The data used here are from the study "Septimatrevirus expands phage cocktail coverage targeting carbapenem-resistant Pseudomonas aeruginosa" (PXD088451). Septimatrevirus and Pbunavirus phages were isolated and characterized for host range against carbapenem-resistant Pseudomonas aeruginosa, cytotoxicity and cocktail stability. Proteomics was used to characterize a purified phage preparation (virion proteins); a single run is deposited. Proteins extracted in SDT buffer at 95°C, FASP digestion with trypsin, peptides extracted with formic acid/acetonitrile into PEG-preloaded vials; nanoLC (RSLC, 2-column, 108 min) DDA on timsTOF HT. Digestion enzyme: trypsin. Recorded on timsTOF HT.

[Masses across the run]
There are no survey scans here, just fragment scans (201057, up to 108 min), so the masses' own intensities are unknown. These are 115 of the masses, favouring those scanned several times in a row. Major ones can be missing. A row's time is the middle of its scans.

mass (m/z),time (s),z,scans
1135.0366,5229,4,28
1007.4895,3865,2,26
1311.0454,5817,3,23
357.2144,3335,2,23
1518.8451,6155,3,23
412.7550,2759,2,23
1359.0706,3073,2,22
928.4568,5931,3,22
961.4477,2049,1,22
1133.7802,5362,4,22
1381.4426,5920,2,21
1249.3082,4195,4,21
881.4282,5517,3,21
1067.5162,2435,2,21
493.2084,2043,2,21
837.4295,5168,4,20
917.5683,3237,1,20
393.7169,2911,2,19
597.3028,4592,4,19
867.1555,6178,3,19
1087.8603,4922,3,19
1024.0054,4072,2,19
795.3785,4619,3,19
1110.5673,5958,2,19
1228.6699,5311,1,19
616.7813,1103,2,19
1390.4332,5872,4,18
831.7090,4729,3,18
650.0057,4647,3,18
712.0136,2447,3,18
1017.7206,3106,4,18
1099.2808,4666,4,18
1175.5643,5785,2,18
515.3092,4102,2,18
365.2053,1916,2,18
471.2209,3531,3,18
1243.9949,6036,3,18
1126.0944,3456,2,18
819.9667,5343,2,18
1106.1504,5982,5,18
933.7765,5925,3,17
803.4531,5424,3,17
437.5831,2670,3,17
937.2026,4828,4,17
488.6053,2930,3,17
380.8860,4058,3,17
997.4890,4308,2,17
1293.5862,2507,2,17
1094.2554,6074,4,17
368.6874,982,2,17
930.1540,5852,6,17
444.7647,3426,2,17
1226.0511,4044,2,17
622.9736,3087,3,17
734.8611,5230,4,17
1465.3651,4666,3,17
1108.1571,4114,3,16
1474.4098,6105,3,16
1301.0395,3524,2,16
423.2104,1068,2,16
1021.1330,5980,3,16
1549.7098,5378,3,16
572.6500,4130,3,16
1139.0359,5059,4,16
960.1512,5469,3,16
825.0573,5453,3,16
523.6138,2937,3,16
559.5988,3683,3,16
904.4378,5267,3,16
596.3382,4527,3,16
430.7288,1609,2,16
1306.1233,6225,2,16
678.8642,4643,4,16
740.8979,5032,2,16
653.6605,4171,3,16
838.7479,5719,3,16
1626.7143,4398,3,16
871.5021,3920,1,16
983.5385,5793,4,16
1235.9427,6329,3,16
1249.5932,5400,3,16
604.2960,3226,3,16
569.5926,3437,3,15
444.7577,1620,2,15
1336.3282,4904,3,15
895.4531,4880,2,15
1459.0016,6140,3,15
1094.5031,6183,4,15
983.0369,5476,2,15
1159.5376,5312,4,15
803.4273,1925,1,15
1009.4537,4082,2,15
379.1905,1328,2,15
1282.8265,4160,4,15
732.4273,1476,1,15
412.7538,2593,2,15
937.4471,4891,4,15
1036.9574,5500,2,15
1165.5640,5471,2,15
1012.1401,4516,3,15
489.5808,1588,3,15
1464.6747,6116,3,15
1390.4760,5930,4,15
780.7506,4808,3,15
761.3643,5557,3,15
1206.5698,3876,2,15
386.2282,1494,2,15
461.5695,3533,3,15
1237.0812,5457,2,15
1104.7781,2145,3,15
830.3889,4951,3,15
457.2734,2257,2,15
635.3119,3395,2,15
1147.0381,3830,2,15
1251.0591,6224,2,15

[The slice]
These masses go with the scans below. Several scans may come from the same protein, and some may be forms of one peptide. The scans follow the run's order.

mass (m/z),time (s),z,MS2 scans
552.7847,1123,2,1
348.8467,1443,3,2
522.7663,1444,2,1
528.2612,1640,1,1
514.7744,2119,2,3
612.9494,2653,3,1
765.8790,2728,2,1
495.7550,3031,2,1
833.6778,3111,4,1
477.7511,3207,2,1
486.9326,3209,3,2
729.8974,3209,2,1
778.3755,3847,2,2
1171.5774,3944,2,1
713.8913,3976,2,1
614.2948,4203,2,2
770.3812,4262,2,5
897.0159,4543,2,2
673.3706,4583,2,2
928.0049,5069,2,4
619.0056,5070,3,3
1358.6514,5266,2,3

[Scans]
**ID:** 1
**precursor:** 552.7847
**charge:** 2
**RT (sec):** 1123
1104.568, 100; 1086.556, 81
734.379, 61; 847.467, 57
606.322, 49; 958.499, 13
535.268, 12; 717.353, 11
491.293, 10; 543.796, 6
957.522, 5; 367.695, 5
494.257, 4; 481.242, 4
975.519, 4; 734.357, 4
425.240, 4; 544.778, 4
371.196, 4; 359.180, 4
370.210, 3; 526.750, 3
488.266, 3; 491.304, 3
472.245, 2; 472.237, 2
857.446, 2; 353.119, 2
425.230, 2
Likeliest peptide: EQIQDTSKR
Conf.: good
Lower-ranked matches: nothing close
Identified fragments:
mz,ion
491.293,y4
606.322,y5
734.379,y6
367.695,y6++
847.467,y7
975.519,y8
488.266,y8++
371.196,b3
717.353,y6-NH3
359.180,y6-NH3++
957.522,y8-H2O
958.499,y8-NH3
481.242,b4-H2O
1104.568,precursor
370.210,int QIQ

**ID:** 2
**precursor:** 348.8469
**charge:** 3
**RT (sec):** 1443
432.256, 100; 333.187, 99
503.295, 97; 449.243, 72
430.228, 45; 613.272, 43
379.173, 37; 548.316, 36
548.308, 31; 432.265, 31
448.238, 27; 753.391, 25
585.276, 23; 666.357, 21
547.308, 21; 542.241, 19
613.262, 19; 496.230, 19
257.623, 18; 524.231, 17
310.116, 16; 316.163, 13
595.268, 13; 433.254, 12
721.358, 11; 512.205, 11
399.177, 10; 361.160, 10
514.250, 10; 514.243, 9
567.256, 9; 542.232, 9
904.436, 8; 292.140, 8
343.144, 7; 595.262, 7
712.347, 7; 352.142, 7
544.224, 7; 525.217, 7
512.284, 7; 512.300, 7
Likeliest peptide: PGHSYAVSAR
Conf.: firm
Lower-ranked matches: nothing close
Identified fragments:
mz,ion
333.187,y3
432.256,y4
503.295,y5
666.357,y6
753.391,y7
292.140,b3
379.173,b4
542.232,b5
613.272,b6
712.347,b7
316.163,y3-NH3
361.160,b4-H2O
524.231,b5-H2O
595.262,b6-H2O
514.243,a5
585.276,a6

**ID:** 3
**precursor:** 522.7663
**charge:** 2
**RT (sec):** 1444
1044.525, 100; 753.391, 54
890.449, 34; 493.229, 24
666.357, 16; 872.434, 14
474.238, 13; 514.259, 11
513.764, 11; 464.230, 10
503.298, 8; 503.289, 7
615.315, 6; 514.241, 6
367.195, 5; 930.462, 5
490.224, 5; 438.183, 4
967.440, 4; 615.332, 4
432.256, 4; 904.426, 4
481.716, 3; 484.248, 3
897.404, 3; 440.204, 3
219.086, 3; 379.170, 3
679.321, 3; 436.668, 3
The same neutral mass as scan 2, at another charge and at about the same time. Shared peaks include that scan's b4, y4, y5, y6 and y7.
Likeliest peptide: PGHSYAVSAR
Conf.: firm
Lower-ranked matches: nothing close
Identified fragments:
mz,ion
432.256,y4
503.298,y5
666.357,y6
753.391,y7
890.449,y8
474.238,y9++
379.170,b4
872.434,y8-H2O
513.764,precursor-H2O++
1044.525,precursor

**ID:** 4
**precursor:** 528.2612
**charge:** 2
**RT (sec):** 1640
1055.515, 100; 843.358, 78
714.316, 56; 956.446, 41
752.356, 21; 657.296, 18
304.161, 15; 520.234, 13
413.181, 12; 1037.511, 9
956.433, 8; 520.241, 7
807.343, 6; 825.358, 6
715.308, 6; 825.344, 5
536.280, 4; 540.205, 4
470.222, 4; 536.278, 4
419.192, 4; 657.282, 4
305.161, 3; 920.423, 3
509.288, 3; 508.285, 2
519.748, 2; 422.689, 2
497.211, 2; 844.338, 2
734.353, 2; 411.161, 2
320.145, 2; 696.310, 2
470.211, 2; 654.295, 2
Likeliest peptide: VLEGHTDER
Conf.: firm
Lower-ranked matches: nothing close
Identified fragments:
mz,ion
304.161,y2
419.192,y3
520.234,y4
657.296,y5
714.316,y6
843.358,y7
956.446,y8
536.280,b5
752.356,b7
320.145,y5-H2O++
696.310,y6-H2O
825.344,y7-H2O
413.181,y7-H2O++
470.211,y8-NH3++
734.353,b7-H2O
508.285,a5
519.748,precursor-NH3++
1055.515,precursor
411.161,int GHTD

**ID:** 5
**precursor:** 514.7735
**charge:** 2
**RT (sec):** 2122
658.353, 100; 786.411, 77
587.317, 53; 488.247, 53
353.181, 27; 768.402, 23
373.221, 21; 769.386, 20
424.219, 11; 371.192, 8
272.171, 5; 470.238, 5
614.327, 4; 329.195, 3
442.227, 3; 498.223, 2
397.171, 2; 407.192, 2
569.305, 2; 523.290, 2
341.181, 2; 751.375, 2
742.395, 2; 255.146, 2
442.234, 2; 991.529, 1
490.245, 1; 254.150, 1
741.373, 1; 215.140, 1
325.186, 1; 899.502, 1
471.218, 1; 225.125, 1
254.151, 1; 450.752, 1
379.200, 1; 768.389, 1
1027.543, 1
Likeliest peptide: EIQAVDTPR
Conf.: firm
Lower-ranked matches: nothing close
Identified fragments:
mz,ion
272.171,y2
373.221,y3
488.247,y4
587.317,y5
658.353,y6
786.411,y7
899.502,y8
371.192,b3
442.227,b4
255.146,y2-NH3
470.238,y4-H2O
471.218,y4-NH3
569.305,y5-H2O
768.402,y7-H2O
769.386,y7-NH3
225.125,b2-H2O
353.181,b3-H2O
424.219,b4-H2O
523.290,b5-H2O
215.140,a2

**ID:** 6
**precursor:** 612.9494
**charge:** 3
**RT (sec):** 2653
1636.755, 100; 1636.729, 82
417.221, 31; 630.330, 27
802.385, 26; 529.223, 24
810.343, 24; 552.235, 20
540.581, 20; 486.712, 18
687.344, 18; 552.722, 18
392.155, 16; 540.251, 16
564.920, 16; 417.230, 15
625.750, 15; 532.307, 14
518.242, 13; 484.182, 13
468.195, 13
Likeliest peptide: AEWDKFSGNDGNVNQR
Conf.: good
Lower-ranked matches: nothing close
Identified fragments:
mz,ion
417.221,y3
630.330,y5
687.344,y6
802.385,y7
1636.755,y14
484.182,b4-H2O

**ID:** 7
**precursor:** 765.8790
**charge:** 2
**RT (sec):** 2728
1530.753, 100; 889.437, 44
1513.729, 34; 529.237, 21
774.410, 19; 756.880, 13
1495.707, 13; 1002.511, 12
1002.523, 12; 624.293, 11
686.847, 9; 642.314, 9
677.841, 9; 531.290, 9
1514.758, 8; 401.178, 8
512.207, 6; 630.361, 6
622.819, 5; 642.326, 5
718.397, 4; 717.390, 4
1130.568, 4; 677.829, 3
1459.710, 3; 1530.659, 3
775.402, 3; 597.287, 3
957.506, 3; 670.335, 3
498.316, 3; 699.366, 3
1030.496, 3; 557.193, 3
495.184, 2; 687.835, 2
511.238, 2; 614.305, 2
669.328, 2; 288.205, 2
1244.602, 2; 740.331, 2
Likeliest peptide: ASQNQIDGSVNELR
Conf.: firm
Lower-ranked matches: nothing close
Identified fragments:
mz,ion
288.205,y2
531.290,y4
630.361,y5
717.390,y6
774.410,y7
889.437,y8
1002.523,y9
1130.568,y10
622.819,y11++
686.847,y12++
1459.710,y13
401.178,b4
529.237,b5
642.326,b6
614.305,y11-NH3++
677.841,y12-H2O++
512.207,b5-NH3
740.331,b7-NH3
756.880,precursor-H2O++
1530.753,precursor

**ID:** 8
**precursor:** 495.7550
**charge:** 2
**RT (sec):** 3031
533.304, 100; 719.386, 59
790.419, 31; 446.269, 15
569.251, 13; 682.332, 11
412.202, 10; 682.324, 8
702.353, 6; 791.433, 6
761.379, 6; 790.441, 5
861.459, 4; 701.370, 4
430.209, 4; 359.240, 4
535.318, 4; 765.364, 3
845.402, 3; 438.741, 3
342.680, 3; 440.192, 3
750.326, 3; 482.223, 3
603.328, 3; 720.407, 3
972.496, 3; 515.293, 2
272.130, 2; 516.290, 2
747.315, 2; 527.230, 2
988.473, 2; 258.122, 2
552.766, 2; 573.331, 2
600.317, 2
Likeliest peptide: EAAWSSLAR
Conf.: firm
Lower-ranked matches: nothing close
Identified fragments:
mz,ion
359.240,y3
446.269,y4
533.304,y5
719.386,y6
790.419,y7
861.459,y8
515.293,y5-H2O
701.370,y6-H2O
702.353,y6-NH3
440.192,b4-H2O
527.230,b5-H2O
258.122,int AW

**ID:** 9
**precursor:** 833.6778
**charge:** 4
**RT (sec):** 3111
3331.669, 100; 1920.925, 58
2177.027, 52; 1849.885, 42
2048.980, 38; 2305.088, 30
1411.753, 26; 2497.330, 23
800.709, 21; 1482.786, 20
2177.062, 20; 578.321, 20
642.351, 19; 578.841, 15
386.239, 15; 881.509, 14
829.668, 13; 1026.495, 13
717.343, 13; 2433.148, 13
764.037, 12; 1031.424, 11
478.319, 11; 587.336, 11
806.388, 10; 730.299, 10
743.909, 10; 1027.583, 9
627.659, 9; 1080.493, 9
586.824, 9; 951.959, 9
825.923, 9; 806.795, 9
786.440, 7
Likeliest peptide: ITK(cam)TSPTLQQQQASIESWQQQNPEHPAAK
Conf.: speculative
Lower-ranked matches: nothing close
Identified fragments:
mz,ion
386.239,y4
717.343,y12++
1849.885,y16
1920.925,y17
2048.980,y18
2177.027,y19
2305.088,y20
2433.148,y21
786.440,b7
1027.583,b9
578.321,b10++
642.351,b11++
1411.753,b12
1482.786,b13
951.959,y17-H2O++
1080.493,y19-NH3++
881.509,b8-H2O
3331.669,precursor

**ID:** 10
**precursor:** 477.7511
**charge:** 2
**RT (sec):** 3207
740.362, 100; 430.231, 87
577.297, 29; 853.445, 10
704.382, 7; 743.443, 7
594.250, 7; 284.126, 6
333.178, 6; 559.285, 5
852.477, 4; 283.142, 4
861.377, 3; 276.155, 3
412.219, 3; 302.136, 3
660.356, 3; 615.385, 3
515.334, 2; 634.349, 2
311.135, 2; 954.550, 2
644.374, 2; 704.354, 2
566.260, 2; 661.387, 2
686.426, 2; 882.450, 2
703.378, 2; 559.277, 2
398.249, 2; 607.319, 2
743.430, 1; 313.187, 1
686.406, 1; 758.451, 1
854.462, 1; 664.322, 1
Likeliest peptide: TLYFPGEK
Conf.: firm
Lower-ranked matches: nothing close
Identified fragments:
mz,ion
276.155,y2
333.178,y3
430.231,y4
577.297,y5
740.362,y6
853.445,y7
412.219,y4-H2O
559.285,y5-H2O
284.126,int PGE

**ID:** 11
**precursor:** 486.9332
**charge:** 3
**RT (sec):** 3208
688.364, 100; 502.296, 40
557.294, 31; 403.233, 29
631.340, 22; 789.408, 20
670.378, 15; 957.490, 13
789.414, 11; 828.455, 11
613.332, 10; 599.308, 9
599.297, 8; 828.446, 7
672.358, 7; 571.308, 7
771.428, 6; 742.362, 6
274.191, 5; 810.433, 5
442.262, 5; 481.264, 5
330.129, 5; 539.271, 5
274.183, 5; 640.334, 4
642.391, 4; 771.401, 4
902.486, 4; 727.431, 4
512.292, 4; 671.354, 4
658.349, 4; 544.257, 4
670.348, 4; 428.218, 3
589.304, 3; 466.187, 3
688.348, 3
Likeliest peptide: VKVDDLTGEVEVR
Conf.: firm
Lower-ranked matches: nothing close
Identified fragments:
mz,ion
274.191,y2
403.233,y3
502.296,y4
631.340,y5
688.364,y6
789.408,y7
902.486,y8
442.262,b4
557.294,b5
670.378,b6
771.428,b7
828.446,b8
957.490,b9
613.332,y5-H2O
670.348,y6-H2O
771.401,y7-H2O
671.354,y12-H2O++
810.433,b8-H2O
481.264,precursor-NH3+++
330.129,int VDD

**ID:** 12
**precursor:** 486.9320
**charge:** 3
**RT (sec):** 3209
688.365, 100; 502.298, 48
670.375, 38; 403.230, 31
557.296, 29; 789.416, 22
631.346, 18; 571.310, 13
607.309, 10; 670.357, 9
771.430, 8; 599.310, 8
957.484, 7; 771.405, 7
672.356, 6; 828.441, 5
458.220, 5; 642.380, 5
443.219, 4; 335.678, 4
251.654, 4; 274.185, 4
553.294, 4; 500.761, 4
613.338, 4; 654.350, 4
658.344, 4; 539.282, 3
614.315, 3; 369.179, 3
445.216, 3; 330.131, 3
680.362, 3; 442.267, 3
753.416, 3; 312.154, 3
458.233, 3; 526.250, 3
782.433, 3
Same precursor as scan 11 and at about the same time. Recurring here: that scan's b8, b9, y2, y3, y4, y5, y6 and y7.
Likeliest peptide: VKVDDLTGEVEVR
Conf.: firm
Lower-ranked matches: nothing close
Identified fragments:
mz,ion
274.185,y2
403.230,y3
502.298,y4
251.654,y4++
631.346,y5
688.365,y6
789.416,y7
680.362,y12++
442.267,b4
557.296,b5
670.375,b6
771.430,b7
828.441,b8
957.484,b9
613.338,y5-H2O
614.315,y5-NH3
670.357,y6-H2O
335.678,y6-H2O++
771.405,y7-H2O
607.309,y11-H2O++
539.282,b5-H2O
753.416,b7-H2O
642.380,a6
330.131,int VDD
443.219,int VDDL

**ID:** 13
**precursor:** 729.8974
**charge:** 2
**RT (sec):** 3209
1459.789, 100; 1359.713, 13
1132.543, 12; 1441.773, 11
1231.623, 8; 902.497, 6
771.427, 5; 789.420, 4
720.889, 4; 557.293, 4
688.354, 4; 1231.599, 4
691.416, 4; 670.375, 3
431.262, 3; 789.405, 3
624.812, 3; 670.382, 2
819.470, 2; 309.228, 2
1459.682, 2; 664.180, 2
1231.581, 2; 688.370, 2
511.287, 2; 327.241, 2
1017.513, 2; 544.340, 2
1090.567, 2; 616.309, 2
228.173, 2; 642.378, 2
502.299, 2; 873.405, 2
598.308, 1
The same neutral mass as scan 11, in a different charge state and at about the same time. Shared peaks include scan 11's b5, b6, b7, y4, y6, y7 and y8.
Likeliest peptide: VKVDDLTGEVEVR
Conf.: firm
Lower-ranked matches: nothing close
Identified fragments:
mz,ion
502.299,y4
688.370,y6
789.405,y7
902.497,y8
1017.513,y9
1132.543,y10
1231.623,y11
616.309,y11++
1359.713,y12
228.173,b2
327.241,b3
557.293,b5
670.375,b6
771.427,b7
309.228,b3-H2O
642.378,a6
720.889,precursor-H2O++

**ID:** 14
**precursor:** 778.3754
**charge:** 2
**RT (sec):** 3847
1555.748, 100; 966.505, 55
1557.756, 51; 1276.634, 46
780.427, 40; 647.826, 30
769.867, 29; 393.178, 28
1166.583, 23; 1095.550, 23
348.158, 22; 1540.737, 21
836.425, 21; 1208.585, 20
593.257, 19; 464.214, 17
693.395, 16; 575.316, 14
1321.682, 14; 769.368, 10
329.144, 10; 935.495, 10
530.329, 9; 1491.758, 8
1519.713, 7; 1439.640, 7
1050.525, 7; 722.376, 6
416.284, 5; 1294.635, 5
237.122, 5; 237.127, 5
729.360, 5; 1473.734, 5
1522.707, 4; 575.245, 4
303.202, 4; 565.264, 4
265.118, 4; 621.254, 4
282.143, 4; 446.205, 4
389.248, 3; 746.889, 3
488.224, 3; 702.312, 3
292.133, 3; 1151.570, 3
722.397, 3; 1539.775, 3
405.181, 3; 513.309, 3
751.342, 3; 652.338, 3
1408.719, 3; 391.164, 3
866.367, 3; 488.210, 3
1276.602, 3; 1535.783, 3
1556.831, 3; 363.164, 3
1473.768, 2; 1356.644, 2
Likeliest peptide: M(ox)SIGTDVNFGEITR
Conf.: firm
Lower-ranked matches: nothing close
Identified fragments:
mz,ion
389.248,y3
575.316,y5
722.376,y6
836.425,y7
935.495,y8
1050.525,y9
1151.570,y10
1208.585,y11
1321.682,y12
1408.719,y13
348.158,b3
405.181,b4
621.254,b6
652.338,y12-H2O++
488.224,b5-H2O
702.312,b7-H2O
593.257,a6
769.368,precursor-H2O++
769.867,precursor-NH3++
1555.748,precursor
329.144,int DVN

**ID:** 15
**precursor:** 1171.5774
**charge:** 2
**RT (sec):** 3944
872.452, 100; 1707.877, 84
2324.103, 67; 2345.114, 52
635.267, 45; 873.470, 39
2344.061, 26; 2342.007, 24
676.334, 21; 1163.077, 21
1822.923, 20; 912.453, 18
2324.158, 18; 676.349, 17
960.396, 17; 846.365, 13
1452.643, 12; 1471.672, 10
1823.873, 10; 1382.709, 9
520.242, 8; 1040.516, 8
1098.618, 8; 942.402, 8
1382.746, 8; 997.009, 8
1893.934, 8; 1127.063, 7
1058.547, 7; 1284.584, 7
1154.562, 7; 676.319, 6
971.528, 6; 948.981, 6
Likeliest peptide: DFSVADPNNPNLSVPVGQQTSR
Conf.: firm
Lower-ranked matches: nothing close
Identified fragments:
mz,ion
676.334,y6
872.452,y8
971.528,y9
1058.547,y10
1382.746,y13
1707.877,y16
1822.923,y17
1893.934,y18
997.009,y19++
1040.516,y20++
520.242,b5
635.267,b6
846.365,b8
960.396,b9
1284.584,b12
942.402,b9-H2O
1163.077,precursor-NH3++

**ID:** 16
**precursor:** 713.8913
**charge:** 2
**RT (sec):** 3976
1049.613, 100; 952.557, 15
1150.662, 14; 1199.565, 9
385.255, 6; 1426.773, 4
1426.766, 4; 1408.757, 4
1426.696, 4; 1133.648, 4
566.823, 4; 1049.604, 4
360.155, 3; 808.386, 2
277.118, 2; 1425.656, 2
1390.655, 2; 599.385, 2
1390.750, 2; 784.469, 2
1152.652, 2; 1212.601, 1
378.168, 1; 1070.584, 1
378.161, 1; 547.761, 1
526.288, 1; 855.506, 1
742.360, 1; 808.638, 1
Likeliest peptide: EFTPPAANTLPIR
Conf.: firm
Lower-ranked matches: nothing close
Identified fragments:
mz,ion
385.255,y3
599.385,y5
784.469,y7
855.506,y8
952.557,y9
1049.613,y10
1150.662,y11
277.118,b2
378.168,b3
1133.648,y11-NH3
566.823,y11-H2O++
360.155,b3-H2O
1426.773,precursor

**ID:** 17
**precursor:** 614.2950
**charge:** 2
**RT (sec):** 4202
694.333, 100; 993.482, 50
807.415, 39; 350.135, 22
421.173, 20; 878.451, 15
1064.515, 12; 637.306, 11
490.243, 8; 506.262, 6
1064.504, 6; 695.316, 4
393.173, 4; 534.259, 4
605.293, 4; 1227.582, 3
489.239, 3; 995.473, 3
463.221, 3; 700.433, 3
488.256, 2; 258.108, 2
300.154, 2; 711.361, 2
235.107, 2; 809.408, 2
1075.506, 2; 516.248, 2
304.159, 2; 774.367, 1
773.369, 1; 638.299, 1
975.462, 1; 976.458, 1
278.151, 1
Likeliest peptide: YADAIGFWER
Conf.: firm
Lower-ranked matches: nothing close
Identified fragments:
mz,ion
304.159,y2
490.243,y3
637.306,y4
694.333,y5
807.415,y6
878.451,y7
993.482,y8
1064.515,y9
235.107,b2
350.135,b3
421.173,b4
534.259,b5
975.462,y8-H2O
976.458,y8-NH3
516.248,b5-H2O
506.262,a5
605.293,precursor-H2O++
1227.582,precursor
258.108,int ADA
300.154,int DAI

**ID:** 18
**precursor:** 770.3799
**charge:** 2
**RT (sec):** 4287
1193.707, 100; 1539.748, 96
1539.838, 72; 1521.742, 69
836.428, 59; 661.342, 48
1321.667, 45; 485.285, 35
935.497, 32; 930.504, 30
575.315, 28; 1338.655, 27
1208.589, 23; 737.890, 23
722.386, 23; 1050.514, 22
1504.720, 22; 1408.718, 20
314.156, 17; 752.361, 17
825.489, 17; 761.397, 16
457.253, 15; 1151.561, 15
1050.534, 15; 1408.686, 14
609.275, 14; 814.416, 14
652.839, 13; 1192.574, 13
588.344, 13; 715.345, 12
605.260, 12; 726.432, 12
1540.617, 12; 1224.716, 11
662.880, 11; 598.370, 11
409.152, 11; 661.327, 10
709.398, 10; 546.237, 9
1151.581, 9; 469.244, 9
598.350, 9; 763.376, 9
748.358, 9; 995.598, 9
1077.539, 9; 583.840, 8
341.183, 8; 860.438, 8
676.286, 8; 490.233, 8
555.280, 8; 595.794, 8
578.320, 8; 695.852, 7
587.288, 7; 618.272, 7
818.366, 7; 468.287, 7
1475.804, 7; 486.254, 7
Relative to scan 14, the neutral mass is about 15.99 Da lighter. The peaks in common include scan 14's y6, y7, y8, y9, y10, y11, y12 and y13. Moved by the same mass: that scan's b6 to 605.260.
Likeliest peptide: MSIGTDVNFGEITR
Conf.: firm
Lower-ranked matches: nothing close
Identified fragments:
mz,ion
575.315,y5
722.386,y6
836.428,y7
935.497,y8
1050.514,y9
1151.561,y10
1208.589,y11
1321.667,y12
661.342,y12++
1408.718,y13
490.233,b5
605.260,b6
818.366,b8
595.794,y11-H2O++
695.852,y13-H2O++
314.156,b3-H2O
1539.748,precursor

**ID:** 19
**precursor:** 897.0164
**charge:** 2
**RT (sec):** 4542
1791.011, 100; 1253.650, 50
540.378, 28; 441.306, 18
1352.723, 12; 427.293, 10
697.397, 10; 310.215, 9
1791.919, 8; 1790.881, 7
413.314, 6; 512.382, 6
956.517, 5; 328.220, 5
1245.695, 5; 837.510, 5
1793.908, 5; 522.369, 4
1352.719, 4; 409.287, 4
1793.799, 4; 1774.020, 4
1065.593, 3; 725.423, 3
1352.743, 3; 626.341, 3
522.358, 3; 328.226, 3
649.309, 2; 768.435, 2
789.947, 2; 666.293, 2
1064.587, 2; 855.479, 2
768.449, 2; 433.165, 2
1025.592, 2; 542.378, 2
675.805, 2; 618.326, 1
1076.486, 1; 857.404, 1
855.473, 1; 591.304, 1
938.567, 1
Likeliest peptide: LTLIVPEATSAPGGITPR
Conf.: good
Lower-ranked matches: nothing close
Identified fragments:
mz,ion
697.397,y7
768.435,y8
855.473,y9
956.517,y10
1253.650,y13
1352.719,y14
789.947,y16++
328.220,b3
441.306,b4
540.378,b5
837.510,b8
938.567,b9
1025.592,b10
618.326,y13-H2O++
310.215,b3-H2O
522.369,b5-H2O
413.314,a4
512.382,a5
328.226,int TLI
427.293,int TLIV

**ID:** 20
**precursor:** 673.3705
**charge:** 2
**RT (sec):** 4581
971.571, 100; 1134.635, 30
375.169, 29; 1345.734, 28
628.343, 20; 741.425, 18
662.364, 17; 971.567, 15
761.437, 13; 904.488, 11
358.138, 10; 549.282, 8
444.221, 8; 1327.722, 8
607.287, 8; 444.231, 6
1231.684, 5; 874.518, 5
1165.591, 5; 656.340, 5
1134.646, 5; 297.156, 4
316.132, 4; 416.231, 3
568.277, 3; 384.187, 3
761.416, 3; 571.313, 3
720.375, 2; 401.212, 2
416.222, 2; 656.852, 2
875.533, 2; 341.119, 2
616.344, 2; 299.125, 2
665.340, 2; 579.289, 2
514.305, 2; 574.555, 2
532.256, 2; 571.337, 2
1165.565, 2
Likeliest peptide: NPYPLVLTC(cam)LR
Conf.: firm
Lower-ranked matches: nothing close
Identified fragments:
mz,ion
549.282,y4
662.364,y5
761.437,y6
874.518,y7
971.571,y8
1134.635,y9
1231.684,y10
616.344,y10++
375.169,b3
532.256,y4-NH3
358.138,b3-NH3
568.277,b5-NH3
1345.734,precursor

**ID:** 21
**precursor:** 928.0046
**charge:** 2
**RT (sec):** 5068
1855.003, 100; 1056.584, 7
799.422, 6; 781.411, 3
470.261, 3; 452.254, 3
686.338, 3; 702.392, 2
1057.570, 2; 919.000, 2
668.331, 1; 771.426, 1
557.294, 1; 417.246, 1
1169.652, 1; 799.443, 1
Likeliest peptide: APTSISELPGTVWVIER
Conf.: good
Lower-ranked matches: nothing close
Identified fragments:
mz,ion
417.246,y3
702.392,y5
1056.584,y9
470.261,b5
557.294,b6
686.338,b7
799.422,b8
452.254,b5-H2O
668.331,b7-H2O
781.411,b8-H2O
771.426,a8
919.000,precursor-H2O++
1855.003,precursor

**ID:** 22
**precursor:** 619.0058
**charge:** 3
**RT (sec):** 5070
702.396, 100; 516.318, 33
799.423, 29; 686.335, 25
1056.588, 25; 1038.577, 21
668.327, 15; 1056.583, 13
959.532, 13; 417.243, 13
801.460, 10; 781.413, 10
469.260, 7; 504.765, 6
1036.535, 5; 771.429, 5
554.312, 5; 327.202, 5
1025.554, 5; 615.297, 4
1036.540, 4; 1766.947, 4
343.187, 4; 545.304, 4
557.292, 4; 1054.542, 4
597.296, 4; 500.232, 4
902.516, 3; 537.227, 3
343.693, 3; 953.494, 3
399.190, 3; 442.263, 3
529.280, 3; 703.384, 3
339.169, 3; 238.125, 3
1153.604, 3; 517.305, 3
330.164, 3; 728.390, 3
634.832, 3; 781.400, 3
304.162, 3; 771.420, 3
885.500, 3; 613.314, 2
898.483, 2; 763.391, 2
The same neutral mass as scan 21, in a different charge state and at about the same time. The peaks in common include scan 21's b6, b7, b8, y3, y5 and y9.
Likeliest peptide: APTSISELPGTVWVIER
Conf.: firm
Lower-ranked matches: nothing close
Identified fragments:
mz,ion
304.162,y2
417.243,y3
516.318,y4
702.396,y5
801.460,y6
902.516,y7
959.532,y8
1056.583,y9
557.292,b6
686.335,b7
799.423,b8
953.494,b10
1054.542,b11
1153.604,b12
343.187,y5-NH3++
1038.577,y9-H2O
1766.947,y16-NH3
339.169,b4-H2O
668.327,b7-H2O
781.413,b8-H2O
1036.535,b11-H2O
771.429,a8
330.164,int ISE
615.297,int PTSISE

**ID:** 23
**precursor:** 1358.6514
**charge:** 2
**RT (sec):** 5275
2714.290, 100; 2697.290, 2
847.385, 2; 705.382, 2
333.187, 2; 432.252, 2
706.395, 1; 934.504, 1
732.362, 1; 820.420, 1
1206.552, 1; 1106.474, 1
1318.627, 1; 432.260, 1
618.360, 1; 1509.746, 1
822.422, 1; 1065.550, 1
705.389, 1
Likeliest peptide: no confident match

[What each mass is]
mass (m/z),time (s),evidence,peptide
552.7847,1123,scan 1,EQIQDTSKR
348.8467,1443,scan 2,PGHSYAVSAR
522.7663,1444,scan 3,PGHSYAVSAR
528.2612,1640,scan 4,VLEGHTDER
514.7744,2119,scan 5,EIQAVDTPR
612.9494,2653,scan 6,AEWDKFSGNDGNVNQR
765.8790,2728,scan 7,ASQNQIDGSVNELR
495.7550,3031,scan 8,EAAWSSLAR
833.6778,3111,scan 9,ITK(cam)TSPTLQQQQASIESWQQQNPEHPAAK (only a guess)
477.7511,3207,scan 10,TLYFPGEK
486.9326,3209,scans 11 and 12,VKVDDLTGEVEVR
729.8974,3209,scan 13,VKVDDLTGEVEVR
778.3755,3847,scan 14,M(ox)SIGTDVNFGEITR
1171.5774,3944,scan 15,DFSVADPNNPNLSVPVGQQTSR
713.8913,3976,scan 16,EFTPPAANTLPIR
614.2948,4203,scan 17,YADAIGFWER
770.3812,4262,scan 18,MSIGTDVNFGEITR
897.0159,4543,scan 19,LTLIVPEATSAPGGITPR
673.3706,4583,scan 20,NPYPLVLTC(cam)LR
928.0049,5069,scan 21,APTSISELPGTVWVIER
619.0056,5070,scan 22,APTSISELPGTVWVIER
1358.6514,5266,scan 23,unknown